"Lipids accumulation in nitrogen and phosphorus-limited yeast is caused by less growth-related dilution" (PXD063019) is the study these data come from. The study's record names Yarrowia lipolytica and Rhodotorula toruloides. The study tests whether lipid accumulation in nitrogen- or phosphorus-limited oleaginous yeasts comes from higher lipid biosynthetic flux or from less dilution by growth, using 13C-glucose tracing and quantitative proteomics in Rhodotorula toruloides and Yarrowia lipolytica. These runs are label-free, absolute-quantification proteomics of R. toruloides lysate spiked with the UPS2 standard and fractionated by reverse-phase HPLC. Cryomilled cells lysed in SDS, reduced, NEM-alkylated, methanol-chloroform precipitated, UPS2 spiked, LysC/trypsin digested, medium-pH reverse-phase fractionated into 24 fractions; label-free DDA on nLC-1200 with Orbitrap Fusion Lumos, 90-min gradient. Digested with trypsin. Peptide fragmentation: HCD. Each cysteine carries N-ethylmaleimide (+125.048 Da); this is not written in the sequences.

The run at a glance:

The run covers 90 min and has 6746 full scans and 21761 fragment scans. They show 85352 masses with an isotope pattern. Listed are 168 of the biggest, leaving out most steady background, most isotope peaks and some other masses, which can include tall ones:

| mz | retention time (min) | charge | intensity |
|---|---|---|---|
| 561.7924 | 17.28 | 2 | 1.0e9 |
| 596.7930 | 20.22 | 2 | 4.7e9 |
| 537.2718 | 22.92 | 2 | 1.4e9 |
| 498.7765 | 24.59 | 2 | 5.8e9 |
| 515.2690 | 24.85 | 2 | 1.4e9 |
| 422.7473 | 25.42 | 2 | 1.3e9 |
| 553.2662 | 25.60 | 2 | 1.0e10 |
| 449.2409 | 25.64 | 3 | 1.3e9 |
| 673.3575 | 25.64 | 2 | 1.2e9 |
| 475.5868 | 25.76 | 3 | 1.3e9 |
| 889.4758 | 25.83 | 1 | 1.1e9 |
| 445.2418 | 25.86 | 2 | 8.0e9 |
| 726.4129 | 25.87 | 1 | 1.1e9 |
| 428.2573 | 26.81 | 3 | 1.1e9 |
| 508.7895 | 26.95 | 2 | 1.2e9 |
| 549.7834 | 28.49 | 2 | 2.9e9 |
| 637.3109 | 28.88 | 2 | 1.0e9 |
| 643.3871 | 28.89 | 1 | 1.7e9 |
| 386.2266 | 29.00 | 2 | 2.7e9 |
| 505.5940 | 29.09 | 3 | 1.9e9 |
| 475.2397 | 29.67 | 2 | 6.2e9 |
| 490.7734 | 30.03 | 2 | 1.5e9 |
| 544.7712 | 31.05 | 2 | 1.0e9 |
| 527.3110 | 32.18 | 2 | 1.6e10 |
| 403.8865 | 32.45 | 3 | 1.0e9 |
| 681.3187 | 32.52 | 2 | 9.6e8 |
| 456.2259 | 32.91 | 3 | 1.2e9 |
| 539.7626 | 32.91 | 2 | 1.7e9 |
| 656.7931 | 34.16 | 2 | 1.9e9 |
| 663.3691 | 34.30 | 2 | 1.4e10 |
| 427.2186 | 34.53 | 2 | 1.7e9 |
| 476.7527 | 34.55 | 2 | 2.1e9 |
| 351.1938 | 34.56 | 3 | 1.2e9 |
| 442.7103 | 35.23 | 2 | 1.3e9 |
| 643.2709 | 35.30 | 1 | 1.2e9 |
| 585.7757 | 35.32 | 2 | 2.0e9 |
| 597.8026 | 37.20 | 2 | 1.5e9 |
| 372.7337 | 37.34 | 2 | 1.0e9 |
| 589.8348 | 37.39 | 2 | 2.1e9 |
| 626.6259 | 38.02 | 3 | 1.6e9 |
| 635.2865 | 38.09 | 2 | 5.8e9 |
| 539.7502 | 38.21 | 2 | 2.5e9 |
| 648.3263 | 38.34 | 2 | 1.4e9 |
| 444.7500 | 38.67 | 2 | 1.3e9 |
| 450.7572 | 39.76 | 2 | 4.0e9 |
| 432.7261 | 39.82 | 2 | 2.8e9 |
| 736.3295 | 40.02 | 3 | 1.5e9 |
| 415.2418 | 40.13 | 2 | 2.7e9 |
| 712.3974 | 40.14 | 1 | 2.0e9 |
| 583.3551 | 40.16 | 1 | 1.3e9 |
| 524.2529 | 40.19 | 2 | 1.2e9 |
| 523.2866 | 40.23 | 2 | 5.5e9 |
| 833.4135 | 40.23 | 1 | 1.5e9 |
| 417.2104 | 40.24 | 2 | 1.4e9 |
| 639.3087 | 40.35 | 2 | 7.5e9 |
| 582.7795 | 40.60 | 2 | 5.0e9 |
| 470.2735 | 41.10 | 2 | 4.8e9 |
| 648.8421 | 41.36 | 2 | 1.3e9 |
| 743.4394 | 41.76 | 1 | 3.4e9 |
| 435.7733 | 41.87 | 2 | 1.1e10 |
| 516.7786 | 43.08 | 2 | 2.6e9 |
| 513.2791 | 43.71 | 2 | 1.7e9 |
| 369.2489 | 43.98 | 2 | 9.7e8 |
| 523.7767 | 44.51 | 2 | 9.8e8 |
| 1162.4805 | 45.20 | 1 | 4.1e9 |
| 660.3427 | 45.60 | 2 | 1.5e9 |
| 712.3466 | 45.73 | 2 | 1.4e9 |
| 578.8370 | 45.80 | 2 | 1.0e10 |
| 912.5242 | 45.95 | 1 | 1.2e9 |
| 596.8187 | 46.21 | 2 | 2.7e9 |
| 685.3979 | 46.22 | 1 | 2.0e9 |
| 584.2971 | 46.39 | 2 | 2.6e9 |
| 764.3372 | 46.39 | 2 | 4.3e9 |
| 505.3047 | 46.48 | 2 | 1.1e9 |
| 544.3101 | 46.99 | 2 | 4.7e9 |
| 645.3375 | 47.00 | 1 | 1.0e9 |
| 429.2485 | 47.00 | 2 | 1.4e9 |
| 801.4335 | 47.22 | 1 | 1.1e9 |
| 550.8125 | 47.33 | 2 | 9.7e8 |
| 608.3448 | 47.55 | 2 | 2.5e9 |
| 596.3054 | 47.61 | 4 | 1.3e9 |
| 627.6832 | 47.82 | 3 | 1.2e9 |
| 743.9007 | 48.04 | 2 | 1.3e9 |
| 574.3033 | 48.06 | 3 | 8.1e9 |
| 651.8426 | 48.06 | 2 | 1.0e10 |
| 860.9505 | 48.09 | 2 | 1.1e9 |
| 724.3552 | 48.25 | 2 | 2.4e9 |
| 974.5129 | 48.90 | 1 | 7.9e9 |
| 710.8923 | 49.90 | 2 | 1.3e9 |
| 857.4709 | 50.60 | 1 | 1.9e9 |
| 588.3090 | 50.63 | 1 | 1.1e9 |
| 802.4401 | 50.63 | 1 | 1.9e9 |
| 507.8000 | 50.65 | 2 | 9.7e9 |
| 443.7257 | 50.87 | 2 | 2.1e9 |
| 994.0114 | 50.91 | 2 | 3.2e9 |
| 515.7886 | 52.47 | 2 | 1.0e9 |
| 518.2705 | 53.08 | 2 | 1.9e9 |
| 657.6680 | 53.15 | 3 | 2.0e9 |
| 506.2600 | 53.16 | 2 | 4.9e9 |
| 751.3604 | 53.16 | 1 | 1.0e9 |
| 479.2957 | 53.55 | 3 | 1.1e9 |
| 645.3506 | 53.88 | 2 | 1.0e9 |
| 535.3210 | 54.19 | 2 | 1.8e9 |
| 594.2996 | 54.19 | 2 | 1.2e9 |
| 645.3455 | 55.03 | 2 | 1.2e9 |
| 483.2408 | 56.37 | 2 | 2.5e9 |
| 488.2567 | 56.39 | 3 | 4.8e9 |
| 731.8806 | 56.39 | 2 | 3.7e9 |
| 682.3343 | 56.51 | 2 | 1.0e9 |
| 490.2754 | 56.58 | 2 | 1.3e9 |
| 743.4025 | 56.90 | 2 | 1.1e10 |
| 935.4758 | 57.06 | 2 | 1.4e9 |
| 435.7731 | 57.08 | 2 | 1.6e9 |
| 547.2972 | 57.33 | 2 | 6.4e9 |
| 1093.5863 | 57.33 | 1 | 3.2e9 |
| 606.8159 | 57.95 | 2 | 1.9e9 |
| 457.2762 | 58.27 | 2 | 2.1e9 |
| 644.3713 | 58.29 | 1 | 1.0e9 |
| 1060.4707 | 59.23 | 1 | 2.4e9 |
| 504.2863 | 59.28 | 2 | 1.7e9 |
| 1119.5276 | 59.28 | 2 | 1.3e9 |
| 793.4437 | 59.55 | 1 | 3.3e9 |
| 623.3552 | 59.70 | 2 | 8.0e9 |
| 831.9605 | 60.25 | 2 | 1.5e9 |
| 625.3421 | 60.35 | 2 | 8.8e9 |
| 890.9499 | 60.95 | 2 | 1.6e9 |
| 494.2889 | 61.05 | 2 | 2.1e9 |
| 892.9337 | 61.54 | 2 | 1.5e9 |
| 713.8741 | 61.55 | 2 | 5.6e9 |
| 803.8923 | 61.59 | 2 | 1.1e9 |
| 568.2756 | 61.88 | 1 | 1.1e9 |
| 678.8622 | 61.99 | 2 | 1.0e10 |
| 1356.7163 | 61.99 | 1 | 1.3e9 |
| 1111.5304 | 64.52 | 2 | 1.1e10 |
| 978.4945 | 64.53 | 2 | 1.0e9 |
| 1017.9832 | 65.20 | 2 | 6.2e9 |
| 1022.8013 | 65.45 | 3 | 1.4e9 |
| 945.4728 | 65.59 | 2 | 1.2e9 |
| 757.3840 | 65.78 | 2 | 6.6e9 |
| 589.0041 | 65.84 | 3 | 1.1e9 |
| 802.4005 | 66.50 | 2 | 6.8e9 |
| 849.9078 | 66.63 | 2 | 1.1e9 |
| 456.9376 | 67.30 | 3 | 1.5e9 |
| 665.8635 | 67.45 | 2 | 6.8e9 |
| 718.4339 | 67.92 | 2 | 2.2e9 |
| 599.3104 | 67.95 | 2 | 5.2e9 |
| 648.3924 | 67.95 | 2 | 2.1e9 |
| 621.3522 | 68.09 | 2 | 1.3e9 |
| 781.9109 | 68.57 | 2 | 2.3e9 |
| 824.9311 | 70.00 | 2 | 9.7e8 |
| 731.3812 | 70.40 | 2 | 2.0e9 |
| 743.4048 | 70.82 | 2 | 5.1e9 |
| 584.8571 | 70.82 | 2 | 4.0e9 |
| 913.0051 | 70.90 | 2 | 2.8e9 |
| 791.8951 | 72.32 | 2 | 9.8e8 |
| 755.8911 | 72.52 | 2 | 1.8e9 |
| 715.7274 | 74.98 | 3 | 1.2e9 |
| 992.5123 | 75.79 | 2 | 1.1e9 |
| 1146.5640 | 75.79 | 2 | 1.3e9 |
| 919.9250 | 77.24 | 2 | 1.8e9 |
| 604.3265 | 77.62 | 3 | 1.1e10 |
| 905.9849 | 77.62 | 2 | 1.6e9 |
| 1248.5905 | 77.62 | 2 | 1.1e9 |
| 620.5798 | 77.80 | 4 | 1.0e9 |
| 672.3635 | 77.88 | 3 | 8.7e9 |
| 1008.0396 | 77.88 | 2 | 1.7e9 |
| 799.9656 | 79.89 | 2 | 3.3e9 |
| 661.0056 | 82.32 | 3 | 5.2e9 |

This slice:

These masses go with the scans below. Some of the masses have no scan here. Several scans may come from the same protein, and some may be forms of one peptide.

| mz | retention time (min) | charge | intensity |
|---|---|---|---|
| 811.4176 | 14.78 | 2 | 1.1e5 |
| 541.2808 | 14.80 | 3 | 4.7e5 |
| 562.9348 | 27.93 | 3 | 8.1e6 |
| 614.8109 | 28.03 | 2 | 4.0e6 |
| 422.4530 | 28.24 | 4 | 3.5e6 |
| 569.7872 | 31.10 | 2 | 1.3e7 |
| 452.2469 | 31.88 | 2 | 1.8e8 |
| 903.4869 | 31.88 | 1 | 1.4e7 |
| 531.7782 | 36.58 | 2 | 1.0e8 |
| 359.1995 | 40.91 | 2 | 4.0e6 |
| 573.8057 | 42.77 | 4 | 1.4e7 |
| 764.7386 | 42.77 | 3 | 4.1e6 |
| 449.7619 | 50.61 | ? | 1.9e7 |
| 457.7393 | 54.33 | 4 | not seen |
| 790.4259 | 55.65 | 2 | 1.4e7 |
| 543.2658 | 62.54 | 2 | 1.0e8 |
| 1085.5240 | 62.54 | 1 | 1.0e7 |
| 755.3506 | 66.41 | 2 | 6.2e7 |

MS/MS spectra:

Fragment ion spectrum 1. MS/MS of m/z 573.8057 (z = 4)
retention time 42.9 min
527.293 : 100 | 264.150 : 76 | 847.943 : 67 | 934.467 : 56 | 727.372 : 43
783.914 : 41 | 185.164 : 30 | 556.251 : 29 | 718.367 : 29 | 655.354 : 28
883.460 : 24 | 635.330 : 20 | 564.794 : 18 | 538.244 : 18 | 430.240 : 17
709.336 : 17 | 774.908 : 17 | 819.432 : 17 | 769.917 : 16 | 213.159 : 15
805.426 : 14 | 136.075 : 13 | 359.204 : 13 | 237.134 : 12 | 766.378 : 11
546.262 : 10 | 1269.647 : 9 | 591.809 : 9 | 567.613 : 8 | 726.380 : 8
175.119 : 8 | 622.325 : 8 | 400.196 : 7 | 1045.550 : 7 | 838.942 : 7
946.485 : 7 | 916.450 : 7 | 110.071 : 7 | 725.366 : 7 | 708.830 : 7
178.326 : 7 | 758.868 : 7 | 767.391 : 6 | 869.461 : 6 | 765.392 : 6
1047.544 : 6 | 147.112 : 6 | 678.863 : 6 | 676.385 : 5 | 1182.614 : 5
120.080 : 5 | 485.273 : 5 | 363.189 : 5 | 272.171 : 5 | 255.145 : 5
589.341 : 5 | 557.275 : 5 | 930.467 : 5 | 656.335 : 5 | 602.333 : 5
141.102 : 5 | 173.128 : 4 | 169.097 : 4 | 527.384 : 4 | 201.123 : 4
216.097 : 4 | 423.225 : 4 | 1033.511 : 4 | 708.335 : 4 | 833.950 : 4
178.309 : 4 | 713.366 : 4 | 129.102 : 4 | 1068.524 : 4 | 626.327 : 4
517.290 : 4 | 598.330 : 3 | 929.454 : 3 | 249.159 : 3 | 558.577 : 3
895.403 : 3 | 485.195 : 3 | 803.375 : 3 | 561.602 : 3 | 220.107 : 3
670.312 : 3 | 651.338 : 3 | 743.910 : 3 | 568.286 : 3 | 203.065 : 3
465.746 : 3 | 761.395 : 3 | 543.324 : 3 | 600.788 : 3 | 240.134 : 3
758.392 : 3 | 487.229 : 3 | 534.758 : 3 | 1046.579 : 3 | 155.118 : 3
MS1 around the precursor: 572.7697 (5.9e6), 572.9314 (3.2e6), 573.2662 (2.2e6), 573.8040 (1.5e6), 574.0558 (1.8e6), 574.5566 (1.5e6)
Possible identities:
1. RLSVSTNSSLHSPSLAGAPASPR | 99%
Source protein: Proteophosphoglycan ppg4 (FGENESH: predicted gene_1.34, A0A0K3C5Q5)
Peak annotations: {"H immonium": 110.071, "int(AP-CO)": 141.102, "int(AP)": 169.097, "int(LS-CO)": 173.128, "y1": 175.119, "int(LS)": 201.123, "int(TN)": 216.097, "int(APA)": 240.134, "y2-NH3": 255.145, "y5++": 264.150, "y2": 272.171, "y3": 359.204, "b8++": 423.225, "y4": 430.240, "y5": 527.293, "b5": 543.324, "b11++": 591.809, "y6": 598.330, "b12-H2O++": 626.327, "b12++": 635.330, "y7": 655.354, "b14-H2O++": 718.367, "b14++": 727.372, "b15-H2O++": 774.908, "b15++": 783.914, "b16++": 819.432, "b17-H2O++": 838.942, "b17++": 847.943, "b18++": 883.460, "b11": 1182.614, "b12": 1269.647}

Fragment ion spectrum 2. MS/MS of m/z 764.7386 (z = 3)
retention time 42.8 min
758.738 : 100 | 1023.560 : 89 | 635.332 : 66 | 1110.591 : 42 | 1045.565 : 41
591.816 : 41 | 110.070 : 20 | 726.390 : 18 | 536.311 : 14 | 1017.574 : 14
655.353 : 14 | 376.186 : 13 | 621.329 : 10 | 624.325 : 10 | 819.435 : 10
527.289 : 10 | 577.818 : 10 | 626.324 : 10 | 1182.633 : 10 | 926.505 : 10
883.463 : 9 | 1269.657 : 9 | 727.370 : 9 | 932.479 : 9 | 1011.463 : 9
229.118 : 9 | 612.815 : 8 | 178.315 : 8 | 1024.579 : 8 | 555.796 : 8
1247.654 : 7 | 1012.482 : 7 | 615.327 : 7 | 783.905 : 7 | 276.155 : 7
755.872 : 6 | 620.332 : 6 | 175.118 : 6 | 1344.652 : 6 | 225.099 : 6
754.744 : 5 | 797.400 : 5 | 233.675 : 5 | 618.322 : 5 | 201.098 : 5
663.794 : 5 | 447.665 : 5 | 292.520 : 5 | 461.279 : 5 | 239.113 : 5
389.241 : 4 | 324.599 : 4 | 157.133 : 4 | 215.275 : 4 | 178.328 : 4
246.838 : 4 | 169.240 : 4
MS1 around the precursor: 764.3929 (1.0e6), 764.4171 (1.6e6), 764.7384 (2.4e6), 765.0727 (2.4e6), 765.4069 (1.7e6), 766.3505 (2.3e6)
Same neutral mass as scan 1, at another charge and at about the same time. The peaks in common include scan 1's b12, b12++, b14++, b16++, b18++, y1, y5 and y7.
Possible identities:
1. RLSVSTNSSLHSPSLAGAPASPR | 90%
Source protein: Proteophosphoglycan ppg4 (FGENESH: predicted gene_1.34, A0A0K3C5Q5)
Peak annotations: {"H immonium": 110.070, "y1": 175.118, "int(HS)": 225.099, "y5": 527.289, "y12++": 555.796, "b11++": 591.816, "y13-H2O++": 615.327, "y13++": 624.325, "b12-H2O++": 626.324, "b12++": 635.332, "y7": 655.353, "y8": 726.390, "b14++": 727.370, "p-H2O+++": 758.738, "b16++": 819.435, "b18++": 883.463, "y10": 926.505, "b9": 932.479, "a10": 1017.574, "y11": 1023.560, "b10": 1045.565, "y12": 1110.591, "b11": 1182.633, "y13": 1247.654, "b12": 1269.657}

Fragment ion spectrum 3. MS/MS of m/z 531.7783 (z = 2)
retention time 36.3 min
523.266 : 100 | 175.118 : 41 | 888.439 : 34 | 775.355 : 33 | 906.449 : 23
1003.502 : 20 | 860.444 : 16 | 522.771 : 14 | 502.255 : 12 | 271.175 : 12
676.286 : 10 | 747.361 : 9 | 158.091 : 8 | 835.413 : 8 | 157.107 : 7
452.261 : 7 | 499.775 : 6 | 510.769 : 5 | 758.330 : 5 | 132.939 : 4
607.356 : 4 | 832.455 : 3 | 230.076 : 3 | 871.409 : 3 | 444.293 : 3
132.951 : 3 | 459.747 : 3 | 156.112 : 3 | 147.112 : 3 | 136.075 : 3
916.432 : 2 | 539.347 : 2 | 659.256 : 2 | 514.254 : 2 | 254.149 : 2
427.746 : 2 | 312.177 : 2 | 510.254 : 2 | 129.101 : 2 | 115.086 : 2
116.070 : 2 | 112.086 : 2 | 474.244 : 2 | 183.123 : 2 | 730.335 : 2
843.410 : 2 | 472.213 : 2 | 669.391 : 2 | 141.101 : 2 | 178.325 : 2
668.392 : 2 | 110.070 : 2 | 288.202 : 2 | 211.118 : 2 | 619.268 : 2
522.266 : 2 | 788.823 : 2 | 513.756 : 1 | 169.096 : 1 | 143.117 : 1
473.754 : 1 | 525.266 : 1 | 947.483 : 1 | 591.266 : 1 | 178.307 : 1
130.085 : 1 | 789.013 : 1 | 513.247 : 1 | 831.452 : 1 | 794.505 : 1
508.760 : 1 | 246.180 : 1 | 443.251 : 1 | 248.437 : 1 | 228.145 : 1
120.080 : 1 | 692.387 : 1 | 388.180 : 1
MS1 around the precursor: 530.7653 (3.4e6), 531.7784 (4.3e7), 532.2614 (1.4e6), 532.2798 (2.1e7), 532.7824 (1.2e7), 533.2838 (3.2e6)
Possible identities:
1. RACYGVLR | 99%
Source protein: 40S ribosomal protein S3 (Rt10032_c19g6211, A0A511KRP3)
Peak annotations: {"R-NH3 immonium": 112.086, "Y immonium": 136.075, "y1-H2O": 157.107, "y1-NH3": 158.091, "y1": 175.118, "b2-NH3": 211.118, "b2": 228.145, "y2-NH3": 271.175, "y2": 288.202, "b6++": 388.180, "y4": 444.293, "p-H2O++": 522.771, "p-NH3++": 523.266, "a4": 591.266, "y5": 607.356, "b4": 619.268, "b5-NH3": 659.256, "b5": 676.286, "a6": 747.361, "b6-NH3": 758.330, "b6": 775.355, "y6": 835.413, "a7": 860.444, "b7-NH3": 871.409, "b7": 888.439, "y7": 906.449}

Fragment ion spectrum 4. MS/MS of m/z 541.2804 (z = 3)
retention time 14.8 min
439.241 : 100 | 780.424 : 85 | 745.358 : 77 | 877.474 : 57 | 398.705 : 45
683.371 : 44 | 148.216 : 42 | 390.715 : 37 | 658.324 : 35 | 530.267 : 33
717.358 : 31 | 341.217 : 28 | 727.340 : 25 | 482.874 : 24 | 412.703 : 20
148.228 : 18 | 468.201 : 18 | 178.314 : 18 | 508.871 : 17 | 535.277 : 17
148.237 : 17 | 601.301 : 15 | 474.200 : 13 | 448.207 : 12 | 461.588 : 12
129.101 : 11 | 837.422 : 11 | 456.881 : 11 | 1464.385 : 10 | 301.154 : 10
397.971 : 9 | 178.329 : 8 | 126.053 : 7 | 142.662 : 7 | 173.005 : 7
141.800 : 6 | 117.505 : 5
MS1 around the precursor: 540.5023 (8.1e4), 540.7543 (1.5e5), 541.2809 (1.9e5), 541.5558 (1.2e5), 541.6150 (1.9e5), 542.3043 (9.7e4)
Possible identities:
1. RTASNAGSPPPSSAPPK | 90%
Source protein: BY PROTMAP: gi|342321232|gb|EGU13166.1| ADP/ATP carrier receptor [Rhodotorula glutinis ATCC 204091] (FGENESH: predicted gene_9.508, A0A0K3CQ54)
Peak annotations: {"y1-H2O": 129.101, "b6++": 301.154, "y3": 341.217, "y8++": 390.715, "b9-H2O++": 412.703, "y9++": 439.241, "b5": 530.267, "p-H2O+++": 535.277, "b6": 601.301, "b7": 658.324, "y7": 683.371, "a8": 717.358, "b8-H2O": 727.340, "b8": 745.358, "y8": 780.424, "y9": 877.474}

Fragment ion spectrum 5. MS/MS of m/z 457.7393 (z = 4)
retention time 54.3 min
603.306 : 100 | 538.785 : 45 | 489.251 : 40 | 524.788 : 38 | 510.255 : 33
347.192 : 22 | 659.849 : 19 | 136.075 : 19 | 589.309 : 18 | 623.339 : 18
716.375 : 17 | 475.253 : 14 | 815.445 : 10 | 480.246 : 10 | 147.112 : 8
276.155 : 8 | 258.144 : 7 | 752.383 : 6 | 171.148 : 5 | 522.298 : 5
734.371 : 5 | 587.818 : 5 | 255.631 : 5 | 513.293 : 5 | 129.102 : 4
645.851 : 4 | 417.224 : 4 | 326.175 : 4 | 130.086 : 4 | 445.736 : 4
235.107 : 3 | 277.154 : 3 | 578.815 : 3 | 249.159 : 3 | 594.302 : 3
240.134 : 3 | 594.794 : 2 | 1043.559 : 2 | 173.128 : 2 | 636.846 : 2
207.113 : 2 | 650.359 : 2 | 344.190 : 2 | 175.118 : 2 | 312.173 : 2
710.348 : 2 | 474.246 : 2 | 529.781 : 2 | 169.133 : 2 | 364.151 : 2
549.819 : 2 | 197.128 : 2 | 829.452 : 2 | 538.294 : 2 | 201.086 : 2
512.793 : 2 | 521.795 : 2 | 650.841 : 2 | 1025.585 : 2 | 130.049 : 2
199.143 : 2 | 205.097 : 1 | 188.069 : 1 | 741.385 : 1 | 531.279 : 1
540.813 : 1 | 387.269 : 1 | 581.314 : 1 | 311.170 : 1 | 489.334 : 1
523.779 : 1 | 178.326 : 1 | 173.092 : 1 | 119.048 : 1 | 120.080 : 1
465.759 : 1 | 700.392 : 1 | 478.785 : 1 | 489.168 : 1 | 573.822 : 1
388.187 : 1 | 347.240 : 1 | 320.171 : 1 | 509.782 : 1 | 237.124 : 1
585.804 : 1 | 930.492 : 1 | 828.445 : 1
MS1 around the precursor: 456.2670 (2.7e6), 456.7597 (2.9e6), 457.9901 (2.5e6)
Possible identities:
1. RFRFPEGSVELYAEK | 99%
Source protein: 40S ribosomal protein S3 (Rt10032_c19g6211, A0A511KRP3)
Peak annotations: {"F immonium": 120.080, "y1-H2O": 129.102, "y1-NH3": 130.086, "Y immonium": 136.075, "y1": 147.112, "int(AE-CO)": 173.092, "int(AE)": 201.086, "int(YA-CO)": 207.113, "int(YA)": 235.107, "int(LY-CO)": 249.159, "y4++": 255.631, "y2-H2O": 258.144, "y2": 276.155, "int(LY)": 277.154, "y5++": 312.173, "b5-NH3++": 344.190, "y3": 347.192, "int(YAE)": 364.151, "b6++": 417.224, "b7++": 445.736, "b8-H2O++": 480.246, "b8++": 489.251, "y4": 510.255, "b9-H2O++": 529.781, "b9++": 538.785, "b10-H2O++": 594.302, "b10-NH3++": 594.794, "b10++": 603.306, "y5": 623.339, "b11-H2O++": 650.841, "b11++": 659.849, "y6-H2O": 734.371, "b12++": 741.385, "y6": 752.383}

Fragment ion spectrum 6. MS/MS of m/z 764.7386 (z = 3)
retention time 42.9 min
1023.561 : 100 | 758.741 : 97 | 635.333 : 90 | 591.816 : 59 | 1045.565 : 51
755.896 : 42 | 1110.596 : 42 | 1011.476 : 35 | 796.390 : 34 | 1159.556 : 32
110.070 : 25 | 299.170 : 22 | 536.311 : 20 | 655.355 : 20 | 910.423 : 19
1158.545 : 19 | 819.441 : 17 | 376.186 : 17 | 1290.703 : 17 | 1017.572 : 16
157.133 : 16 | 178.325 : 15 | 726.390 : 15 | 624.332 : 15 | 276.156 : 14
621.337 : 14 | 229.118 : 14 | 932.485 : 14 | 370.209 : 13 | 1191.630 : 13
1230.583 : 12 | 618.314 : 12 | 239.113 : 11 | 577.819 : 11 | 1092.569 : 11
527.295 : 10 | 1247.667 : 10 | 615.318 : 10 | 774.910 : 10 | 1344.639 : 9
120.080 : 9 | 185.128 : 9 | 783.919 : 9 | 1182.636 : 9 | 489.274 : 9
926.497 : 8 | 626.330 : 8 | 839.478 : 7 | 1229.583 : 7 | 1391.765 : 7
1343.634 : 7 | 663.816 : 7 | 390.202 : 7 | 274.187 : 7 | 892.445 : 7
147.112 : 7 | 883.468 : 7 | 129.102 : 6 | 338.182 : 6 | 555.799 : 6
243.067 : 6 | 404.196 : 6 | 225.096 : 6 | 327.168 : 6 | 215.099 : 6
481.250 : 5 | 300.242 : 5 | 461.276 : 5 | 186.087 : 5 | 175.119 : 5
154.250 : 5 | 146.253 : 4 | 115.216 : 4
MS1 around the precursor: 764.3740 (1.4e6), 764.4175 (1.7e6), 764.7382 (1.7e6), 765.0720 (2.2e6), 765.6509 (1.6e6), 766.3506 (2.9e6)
Same precursor as scan 2 and at about the same time. Recurring here: that scan's y5, y7, y8, y11, y12, y12++, y13 and y13++.
Possible identities:
1. RLSVSTNSSLHSPSLAGAPASPR | 90%
Source protein: Proteophosphoglycan ppg4 (FGENESH: predicted gene_1.34, A0A0K3C5Q5)
Peak annotations: {"H immonium": 110.070, "int(LA-CO)": 157.133, "y1": 175.119, "int(LA)": 185.128, "int(APAS)": 327.168, "int(SLH)": 338.182, "y5": 527.295, "y12++": 555.799, "b11++": 591.816, "y13-H2O++": 615.318, "y13++": 624.332, "b12-H2O++": 626.330, "b12++": 635.333, "y7": 655.355, "y8": 726.390, "p-H2O+++": 758.741, "b15-H2O++": 774.910, "b15++": 783.919, "b16++": 819.441, "y9": 839.478, "b18++": 883.468, "b9": 932.485, "a10": 1017.572, "y11": 1023.561, "b10": 1045.565, "y12": 1110.596, "b11": 1182.636, "y13": 1247.667}

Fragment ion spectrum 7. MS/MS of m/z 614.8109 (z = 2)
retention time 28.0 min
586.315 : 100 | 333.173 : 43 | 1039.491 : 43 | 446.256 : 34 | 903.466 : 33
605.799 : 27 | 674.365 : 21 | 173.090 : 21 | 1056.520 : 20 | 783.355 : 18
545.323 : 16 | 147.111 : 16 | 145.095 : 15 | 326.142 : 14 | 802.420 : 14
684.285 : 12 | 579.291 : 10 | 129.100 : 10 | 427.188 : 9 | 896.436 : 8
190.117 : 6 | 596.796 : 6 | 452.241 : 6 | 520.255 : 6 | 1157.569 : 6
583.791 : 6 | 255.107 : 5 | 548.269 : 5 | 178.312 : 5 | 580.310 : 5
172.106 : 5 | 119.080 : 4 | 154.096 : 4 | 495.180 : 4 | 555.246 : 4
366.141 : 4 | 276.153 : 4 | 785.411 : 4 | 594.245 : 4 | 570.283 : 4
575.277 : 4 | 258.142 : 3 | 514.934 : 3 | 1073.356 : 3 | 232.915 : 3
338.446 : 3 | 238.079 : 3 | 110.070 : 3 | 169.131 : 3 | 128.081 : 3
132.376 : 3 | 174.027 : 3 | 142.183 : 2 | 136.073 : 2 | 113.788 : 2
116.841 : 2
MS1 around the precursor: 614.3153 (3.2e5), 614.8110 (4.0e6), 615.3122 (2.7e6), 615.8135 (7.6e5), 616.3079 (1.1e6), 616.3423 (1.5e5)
Possible identities:
1. ATH(+15.99)TQEVLGEK | 90%
Source protein: 40S ribosomal protein S3 (Rt10032_c19g6211, A0A511KRP3)
Peak annotations: {"H immonium": 110.070, "y1-H2O": 129.100, "a2": 145.095, "y1": 147.111, "b2": 173.090, "int(TH(+15.99))": 255.107, "y2-H2O": 258.142, "y2": 276.153, "b3": 326.142, "y3": 333.173, "b4": 427.188, "y4": 446.256, "y8++": 452.241, "y9-NH3++": 520.255, "y5": 545.323, "b5": 555.246, "y10-H2O++": 570.283, "y10++": 579.291, "p-H2O++": 605.799, "y6": 674.365, "b6": 684.285, "b7": 783.355, "y7": 802.420, "b8": 896.436, "y8": 903.466, "y9-NH3": 1039.491, "y9": 1056.520, "y10": 1157.569}

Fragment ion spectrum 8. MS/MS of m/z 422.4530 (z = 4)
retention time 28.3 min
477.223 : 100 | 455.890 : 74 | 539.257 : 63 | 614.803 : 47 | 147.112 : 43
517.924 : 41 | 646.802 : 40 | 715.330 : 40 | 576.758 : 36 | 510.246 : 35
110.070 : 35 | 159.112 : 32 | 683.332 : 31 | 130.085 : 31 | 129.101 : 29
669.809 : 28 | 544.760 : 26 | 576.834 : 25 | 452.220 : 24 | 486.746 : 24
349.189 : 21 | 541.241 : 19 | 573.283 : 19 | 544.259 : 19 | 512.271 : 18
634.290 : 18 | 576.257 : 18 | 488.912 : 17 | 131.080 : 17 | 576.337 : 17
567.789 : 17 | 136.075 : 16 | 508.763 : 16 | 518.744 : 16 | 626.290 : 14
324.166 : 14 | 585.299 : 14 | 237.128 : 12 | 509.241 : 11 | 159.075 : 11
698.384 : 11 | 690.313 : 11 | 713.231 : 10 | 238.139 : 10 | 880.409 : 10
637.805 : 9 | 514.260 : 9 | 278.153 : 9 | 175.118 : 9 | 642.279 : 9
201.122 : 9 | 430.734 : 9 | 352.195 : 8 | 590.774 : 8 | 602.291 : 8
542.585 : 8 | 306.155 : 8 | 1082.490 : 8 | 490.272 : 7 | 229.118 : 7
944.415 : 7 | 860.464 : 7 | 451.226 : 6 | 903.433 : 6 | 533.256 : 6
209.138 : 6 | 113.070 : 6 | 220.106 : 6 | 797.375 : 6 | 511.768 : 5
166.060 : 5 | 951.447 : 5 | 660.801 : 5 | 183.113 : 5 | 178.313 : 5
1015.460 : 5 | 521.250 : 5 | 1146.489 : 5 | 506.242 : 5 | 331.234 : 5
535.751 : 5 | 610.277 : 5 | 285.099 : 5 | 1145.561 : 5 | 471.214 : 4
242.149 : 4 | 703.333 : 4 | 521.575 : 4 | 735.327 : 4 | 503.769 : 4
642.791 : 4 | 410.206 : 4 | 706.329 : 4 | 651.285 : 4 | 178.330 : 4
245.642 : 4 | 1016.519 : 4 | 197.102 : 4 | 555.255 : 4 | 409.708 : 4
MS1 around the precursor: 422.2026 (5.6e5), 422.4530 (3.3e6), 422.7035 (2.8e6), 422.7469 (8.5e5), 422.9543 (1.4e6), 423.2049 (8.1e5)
Possible identities:
1. ASVHM(+15.99)ELGRPEDAMK | 99%
Source protein: BY PROTMAP: gi|342321232|gb|EGU13166.1| ADP/ATP carrier receptor [Rhodotorula glutinis ATCC 204091] (FGENESH: predicted gene_9.508, A0A0K3CQ54)
Peak annotations: {"H immonium": 110.070, "y1-H2O": 129.101, "y1-NH3": 130.085, "a2": 131.080, "y1": 147.112, "b2": 159.075, "y2": 278.153, "int(SVH-H2O)": 306.155, "int(SVH)": 324.166, "y3": 349.189, "y8++": 452.220, "y12+++": 477.223, "y9++": 508.763, "y13+++": 510.246, "y14+++": 539.257, "y10++": 573.283, "y11-CH4SO++": 614.803, "y11++": 646.802, "b12-H2O++": 660.801, "b12++": 669.809, "y12-CH4SO++": 683.332, "y6": 690.313, "y12-H2O++": 706.329, "y12++": 715.330, "y8": 903.433, "y9": 1016.519, "y10": 1145.561}

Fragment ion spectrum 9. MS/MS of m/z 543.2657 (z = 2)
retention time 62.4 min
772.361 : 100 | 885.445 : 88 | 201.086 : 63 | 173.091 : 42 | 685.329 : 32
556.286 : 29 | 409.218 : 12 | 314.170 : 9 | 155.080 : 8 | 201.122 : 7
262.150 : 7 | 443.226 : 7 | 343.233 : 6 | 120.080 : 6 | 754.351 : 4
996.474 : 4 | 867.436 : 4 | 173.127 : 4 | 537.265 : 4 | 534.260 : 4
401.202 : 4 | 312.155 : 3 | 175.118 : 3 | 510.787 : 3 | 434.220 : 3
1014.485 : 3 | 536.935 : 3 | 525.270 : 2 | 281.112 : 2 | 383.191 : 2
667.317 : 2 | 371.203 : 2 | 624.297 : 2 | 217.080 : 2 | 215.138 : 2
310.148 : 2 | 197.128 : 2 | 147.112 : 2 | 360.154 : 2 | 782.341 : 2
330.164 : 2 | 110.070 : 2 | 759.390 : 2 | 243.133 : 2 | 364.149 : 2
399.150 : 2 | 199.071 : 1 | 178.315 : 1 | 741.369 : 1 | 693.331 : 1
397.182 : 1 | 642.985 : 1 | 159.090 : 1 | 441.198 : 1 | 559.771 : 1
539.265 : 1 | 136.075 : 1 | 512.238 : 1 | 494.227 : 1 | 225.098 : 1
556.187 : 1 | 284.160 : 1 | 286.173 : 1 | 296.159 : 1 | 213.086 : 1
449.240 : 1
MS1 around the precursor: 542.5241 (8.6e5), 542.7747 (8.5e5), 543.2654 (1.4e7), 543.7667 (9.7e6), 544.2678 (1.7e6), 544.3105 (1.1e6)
Possible identities:
1. AELSEFFSR | 99%
Source protein: 40S ribosomal protein S3 (Rt10032_c19g6211, A0A511KRP3)
Peak annotations: {"F immonium": 120.080, "a2": 173.091, "int(LS-CO)": 173.127, "y1": 175.118, "int(SE-H2O)": 199.071, "b2": 201.086, "int(LS)": 201.122, "int(EL-CO)": 215.138, "int(SE)": 217.080, "int(EL)": 243.133, "y2": 262.150, "a3": 286.173, "b3-H2O": 296.159, "int(ELS-H2O)": 312.155, "b3": 314.170, "int(ELS)": 330.164, "int(SEF)": 364.149, "b4-H2O": 383.191, "b4": 401.202, "y3": 409.218, "y7-H2O++": 434.220, "y7++": 443.226, "b5-H2O": 512.238, "p-H2O++": 534.260, "y4-NH3": 539.265, "y4": 556.286, "y5-H2O": 667.317, "y5": 685.329, "y6-H2O": 754.351, "y6": 772.361, "y7-H2O": 867.436, "y7": 885.445, "y8-H2O": 996.474, "y8": 1014.485}

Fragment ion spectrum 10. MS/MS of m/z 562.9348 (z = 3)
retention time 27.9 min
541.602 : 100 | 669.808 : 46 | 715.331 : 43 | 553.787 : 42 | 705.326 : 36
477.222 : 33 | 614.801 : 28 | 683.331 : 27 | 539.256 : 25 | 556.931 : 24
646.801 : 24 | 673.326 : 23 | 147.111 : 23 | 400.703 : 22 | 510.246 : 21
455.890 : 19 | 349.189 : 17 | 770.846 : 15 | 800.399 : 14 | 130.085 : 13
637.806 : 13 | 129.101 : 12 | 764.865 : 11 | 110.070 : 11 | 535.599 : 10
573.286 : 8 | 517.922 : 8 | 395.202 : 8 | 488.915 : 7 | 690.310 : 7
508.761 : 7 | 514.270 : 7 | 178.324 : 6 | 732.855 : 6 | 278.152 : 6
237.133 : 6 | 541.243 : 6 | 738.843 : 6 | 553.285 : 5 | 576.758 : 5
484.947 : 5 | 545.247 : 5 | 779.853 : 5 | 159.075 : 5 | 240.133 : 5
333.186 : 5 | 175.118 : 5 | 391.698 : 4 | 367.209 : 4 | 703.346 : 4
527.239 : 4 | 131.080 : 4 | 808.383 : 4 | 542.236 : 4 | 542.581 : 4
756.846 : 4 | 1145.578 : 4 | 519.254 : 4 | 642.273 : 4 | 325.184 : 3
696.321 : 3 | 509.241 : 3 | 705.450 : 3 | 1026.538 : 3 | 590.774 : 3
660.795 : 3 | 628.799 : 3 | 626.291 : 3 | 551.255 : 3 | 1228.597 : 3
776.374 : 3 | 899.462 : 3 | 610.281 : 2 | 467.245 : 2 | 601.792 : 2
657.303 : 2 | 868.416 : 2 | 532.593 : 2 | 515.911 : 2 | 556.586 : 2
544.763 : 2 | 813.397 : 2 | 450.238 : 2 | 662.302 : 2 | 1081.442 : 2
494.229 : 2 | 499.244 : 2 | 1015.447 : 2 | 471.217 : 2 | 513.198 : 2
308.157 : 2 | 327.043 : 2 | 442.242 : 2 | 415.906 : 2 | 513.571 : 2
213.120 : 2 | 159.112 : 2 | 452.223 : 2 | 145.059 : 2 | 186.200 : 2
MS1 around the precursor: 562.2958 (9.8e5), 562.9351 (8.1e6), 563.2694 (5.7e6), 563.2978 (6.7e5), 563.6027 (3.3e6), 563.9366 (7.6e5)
Same neutral mass as scan 8, at another charge and at about the same time. Recurring here: that scan's y6, y8++, y9++, y10++, y11++, y12++, y12+++ and y13+++.
Possible identities:
1. ASVHM(+15.99)ELGRPEDAMK | 99%
Source protein: BY PROTMAP: gi|342321232|gb|EGU13166.1| ADP/ATP carrier receptor [Rhodotorula glutinis ATCC 204091] (FGENESH: predicted gene_9.508, A0A0K3CQ54)
Peak annotations: {"H immonium": 110.070, "y1-H2O": 129.101, "y1-NH3": 130.085, "a2": 131.080, "y1": 147.111, "b2": 159.075, "b3-H2O": 240.133, "y2": 278.152, "y3": 349.189, "a4": 367.209, "b4": 395.202, "y8++": 452.223, "y12+++": 477.222, "b9++": 499.244, "y9++": 508.761, "y13+++": 510.246, "b10-NH3++": 539.256, "p-CH4SO+++": 541.602, "b5": 542.236, "p-H2O+++": 556.931, "y10++": 573.286, "y11-CH4SO++": 614.801, "y11++": 646.801, "b12-H2O++": 660.795, "b12++": 669.808, "y12-CH4SO++": 683.331, "y6": 690.310, "b13-H2O++": 696.321, "b13++": 705.326, "y12++": 715.331, "y13++": 764.865, "b14++": 770.846, "y14++": 808.383, "y11-CH4SO": 1228.597}

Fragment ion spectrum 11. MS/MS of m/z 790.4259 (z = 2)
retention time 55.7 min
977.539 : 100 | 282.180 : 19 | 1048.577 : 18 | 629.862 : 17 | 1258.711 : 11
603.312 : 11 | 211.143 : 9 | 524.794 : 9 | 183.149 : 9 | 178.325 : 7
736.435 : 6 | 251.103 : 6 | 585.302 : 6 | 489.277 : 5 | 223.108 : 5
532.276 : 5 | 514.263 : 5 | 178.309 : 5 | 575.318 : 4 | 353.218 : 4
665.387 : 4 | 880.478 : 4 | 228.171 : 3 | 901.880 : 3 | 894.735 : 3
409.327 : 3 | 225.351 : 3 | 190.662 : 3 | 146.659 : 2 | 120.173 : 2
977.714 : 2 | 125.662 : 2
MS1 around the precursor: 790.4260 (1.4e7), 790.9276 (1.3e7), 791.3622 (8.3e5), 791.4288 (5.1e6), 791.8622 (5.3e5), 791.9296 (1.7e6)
Possible identities: none found

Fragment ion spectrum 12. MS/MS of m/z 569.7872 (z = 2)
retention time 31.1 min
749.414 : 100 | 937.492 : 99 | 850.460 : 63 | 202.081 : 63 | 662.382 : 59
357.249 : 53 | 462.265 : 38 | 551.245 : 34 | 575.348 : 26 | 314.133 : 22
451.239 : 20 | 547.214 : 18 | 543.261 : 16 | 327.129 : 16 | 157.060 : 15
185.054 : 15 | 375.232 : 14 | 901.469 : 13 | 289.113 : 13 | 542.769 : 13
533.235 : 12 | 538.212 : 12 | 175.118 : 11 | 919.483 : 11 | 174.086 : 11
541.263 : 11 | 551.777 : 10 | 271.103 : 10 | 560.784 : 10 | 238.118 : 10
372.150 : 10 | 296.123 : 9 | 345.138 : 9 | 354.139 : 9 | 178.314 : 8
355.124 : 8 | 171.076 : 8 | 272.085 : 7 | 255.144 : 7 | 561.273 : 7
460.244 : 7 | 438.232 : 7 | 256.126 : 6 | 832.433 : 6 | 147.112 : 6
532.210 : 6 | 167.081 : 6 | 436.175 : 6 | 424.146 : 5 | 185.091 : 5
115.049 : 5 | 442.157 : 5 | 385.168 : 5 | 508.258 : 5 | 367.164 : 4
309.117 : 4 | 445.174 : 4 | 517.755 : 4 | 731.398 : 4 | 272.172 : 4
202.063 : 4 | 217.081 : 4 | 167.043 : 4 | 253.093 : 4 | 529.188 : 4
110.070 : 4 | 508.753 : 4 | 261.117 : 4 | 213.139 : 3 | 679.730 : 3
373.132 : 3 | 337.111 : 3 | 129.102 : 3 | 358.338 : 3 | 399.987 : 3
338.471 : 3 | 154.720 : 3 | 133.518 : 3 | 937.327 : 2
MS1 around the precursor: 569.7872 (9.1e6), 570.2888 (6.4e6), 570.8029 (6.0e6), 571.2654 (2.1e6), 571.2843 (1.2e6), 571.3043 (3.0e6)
Possible identities:
1. SNSTSSLSSLR | 99%
Source protein: BY PROTMAP: gi|472585604|gb|EMS23155.1| zinc finger, C3HC-like protein [Rhodosporidium toruloides NP11] gi|647400711|emb|CDR46409.1| RHTO0S12e04148g1_1 [Rhodosporidium toruloides] (FGENESH: predicted gene_14.94, A0A0K3CNW1)
Peak annotations: {"a2": 174.086, "y1": 175.118, "b2-NH3": 185.054, "b2": 202.081, "a3": 261.117, "b3-H2O": 271.103, "b3-NH3": 272.085, "b3": 289.113, "b4-H2O": 372.150, "b4-NH3": 373.132, "y3": 375.232, "y9-H2O++": 460.244, "y4": 462.265, "y10-NH3++": 517.755, "p-H2O++": 560.784, "p-NH3++": 561.273, "y5": 575.348, "y6": 662.382, "y7-H2O": 731.398, "y7": 749.414, "y8": 850.460, "y9-H2O": 919.483, "y9": 937.492}

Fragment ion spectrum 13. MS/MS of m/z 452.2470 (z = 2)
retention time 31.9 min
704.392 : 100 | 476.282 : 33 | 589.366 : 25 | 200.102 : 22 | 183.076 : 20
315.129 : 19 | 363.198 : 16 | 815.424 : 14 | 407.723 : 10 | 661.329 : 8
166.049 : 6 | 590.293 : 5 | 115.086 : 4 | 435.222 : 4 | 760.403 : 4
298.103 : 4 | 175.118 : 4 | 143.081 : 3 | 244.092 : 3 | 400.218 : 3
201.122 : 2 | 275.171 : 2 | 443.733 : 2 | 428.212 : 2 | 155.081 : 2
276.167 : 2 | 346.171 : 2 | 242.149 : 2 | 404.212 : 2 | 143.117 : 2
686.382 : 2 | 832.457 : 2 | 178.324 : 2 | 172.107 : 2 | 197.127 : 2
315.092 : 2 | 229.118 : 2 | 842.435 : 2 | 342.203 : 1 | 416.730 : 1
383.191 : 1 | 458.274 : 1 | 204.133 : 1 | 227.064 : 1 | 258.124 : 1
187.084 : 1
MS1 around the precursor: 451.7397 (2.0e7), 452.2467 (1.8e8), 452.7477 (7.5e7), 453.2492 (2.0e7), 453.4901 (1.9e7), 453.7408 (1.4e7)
Possible identities:
1. AQDILSTR | 99%
Source protein: BY PROTMAP: gi|342321232|gb|EGU13166.1| ADP/ATP carrier receptor [Rhodotorula glutinis ATCC 204091] (FGENESH: predicted gene_9.508, A0A0K3CQ54)
Peak annotations: {"a2": 172.107, "y1": 175.118, "b2-NH3": 183.076, "b2": 200.102, "int(LS)": 201.122, "int(DI)": 229.118, "int(QD)": 244.092, "y2": 276.167, "b3-NH3": 298.103, "b3": 315.129, "int(DIL)": 342.203, "y3-NH3": 346.171, "y3": 363.198, "a4": 400.218, "y7-H2O++": 407.723, "y7++": 416.730, "b4": 428.212, "p-NH3++": 443.733, "y4-H2O": 458.274, "y4": 476.282, "y5": 589.366, "y6-H2O": 686.382, "y6": 704.392, "y7-NH3": 815.424, "y7": 832.457}

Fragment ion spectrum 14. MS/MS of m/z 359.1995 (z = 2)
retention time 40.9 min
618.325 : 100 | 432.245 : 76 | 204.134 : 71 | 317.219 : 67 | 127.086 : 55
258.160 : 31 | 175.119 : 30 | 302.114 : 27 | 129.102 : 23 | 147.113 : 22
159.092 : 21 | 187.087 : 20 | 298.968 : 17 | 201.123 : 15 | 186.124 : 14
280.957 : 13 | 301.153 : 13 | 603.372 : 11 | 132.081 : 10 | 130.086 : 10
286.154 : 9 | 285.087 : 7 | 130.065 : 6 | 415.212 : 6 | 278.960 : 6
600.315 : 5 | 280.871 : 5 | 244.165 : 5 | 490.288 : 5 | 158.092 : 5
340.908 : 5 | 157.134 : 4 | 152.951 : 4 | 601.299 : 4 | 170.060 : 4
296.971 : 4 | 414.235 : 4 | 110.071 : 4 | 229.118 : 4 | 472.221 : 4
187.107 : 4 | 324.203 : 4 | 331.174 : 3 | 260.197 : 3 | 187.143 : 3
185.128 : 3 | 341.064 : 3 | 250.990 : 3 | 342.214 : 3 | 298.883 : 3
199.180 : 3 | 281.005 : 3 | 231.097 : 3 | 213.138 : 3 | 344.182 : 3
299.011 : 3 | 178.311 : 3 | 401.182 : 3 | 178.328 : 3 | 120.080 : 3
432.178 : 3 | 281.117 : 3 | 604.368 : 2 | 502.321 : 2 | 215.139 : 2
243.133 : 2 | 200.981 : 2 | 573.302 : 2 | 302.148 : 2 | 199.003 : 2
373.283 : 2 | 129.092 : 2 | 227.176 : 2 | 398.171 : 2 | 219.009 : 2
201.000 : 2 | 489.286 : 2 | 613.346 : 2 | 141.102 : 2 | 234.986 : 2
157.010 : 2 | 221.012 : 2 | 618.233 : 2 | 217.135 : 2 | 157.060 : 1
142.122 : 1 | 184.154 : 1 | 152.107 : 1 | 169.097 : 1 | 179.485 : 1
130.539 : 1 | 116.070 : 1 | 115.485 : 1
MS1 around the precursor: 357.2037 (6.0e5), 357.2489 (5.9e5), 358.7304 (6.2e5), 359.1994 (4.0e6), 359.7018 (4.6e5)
Possible identities: no peptide assigned

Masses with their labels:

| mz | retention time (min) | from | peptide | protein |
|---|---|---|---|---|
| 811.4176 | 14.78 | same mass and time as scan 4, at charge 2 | RTASNAGSPPPSSAPPK | BY PROTMAP: gi|342321232|gb|EGU13166.1| ADP/ATP carrier receptor [Rhodotorula glutinis ATCC 204091] (A0A0K3CQ54) |
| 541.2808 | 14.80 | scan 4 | RTASNAGSPPPSSAPPK | BY PROTMAP: gi|342321232|gb|EGU13166.1| ADP/ATP carrier receptor [Rhodotorula glutinis ATCC 204091] (A0A0K3CQ54) |
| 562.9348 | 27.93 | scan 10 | ASVHM(+15.99)ELGRPEDAMK | BY PROTMAP: gi|342321232|gb|EGU13166.1| ADP/ATP carrier receptor [Rhodotorula glutinis ATCC 204091] (A0A0K3CQ54) |
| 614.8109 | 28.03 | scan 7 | ATH(+15.99)TQEVLGEK | 40S ribosomal protein S3 (A0A511KRP3) |
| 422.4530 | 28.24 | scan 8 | ASVHM(+15.99)ELGRPEDAMK | BY PROTMAP: gi|342321232|gb|EGU13166.1| ADP/ATP carrier receptor [Rhodotorula glutinis ATCC 204091] (A0A0K3CQ54) |
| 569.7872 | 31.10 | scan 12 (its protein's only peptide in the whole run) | SNSTSSLSSLR | BY PROTMAP: gi|472585604|gb|EMS23155.1| zinc finger, C3HC-like protein [Rhodosporidium toruloides NP11] gi|647400711|emb|CDR46409.1| RHTO0S12e04148g1_1 [Rhodosporidium toruloides] (A0A0K3CNW1) (rests on one peptide) |
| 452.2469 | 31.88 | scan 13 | AQDILSTR | BY PROTMAP: gi|342321232|gb|EGU13166.1| ADP/ATP carrier receptor [Rhodotorula glutinis ATCC 204091] (A0A0K3CQ54) |
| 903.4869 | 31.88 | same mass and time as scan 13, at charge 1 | AQDILSTR | BY PROTMAP: gi|342321232|gb|EGU13166.1| ADP/ATP carrier receptor [Rhodotorula glutinis ATCC 204091] (A0A0K3CQ54) |
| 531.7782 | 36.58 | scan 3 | RACYGVLR | 40S ribosomal protein S3 (A0A511KRP3) |
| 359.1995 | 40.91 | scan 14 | unassigned | - |
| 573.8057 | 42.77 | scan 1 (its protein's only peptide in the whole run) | RLSVSTNSSLHSPSLAGAPASPR | Proteophosphoglycan ppg4 (A0A0K3C5Q5) (rests on one peptide) |
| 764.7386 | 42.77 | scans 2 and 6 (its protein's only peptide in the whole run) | RLSVSTNSSLHSPSLAGAPASPR | Proteophosphoglycan ppg4 (A0A0K3C5Q5) (rests on one peptide) |
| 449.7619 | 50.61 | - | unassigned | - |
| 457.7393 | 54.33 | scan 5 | RFRFPEGSVELYAEK | 40S ribosomal protein S3 (A0A511KRP3) |
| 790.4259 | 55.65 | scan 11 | unassigned | - |
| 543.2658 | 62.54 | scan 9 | AELSEFFSR | 40S ribosomal protein S3 (A0A511KRP3) |
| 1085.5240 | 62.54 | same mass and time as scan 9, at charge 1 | AELSEFFSR | 40S ribosomal protein S3 (A0A511KRP3) |
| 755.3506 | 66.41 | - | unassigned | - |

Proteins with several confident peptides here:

- Scans 3, 5, 7 and 9: 4 peptides of 40S ribosomal protein S3 (Rt10032_c19g6211, A0A511KRP3). These scans cover residues 21-29, 54-64, 78-92 and 119-126 of its 264 residues.
- Scans 4, 8, 10 and 13: 3 peptides of BY PROTMAP: gi|342321232|gb|EGU13166.1| ADP/ATP carrier receptor [Rhodotorula glutinis ATCC 204091] (FGENESH: predicted gene_9.508, A0A0K3CQ54). These scans cover residues 240-247, 358-372 and 589-605 of its 837 residues.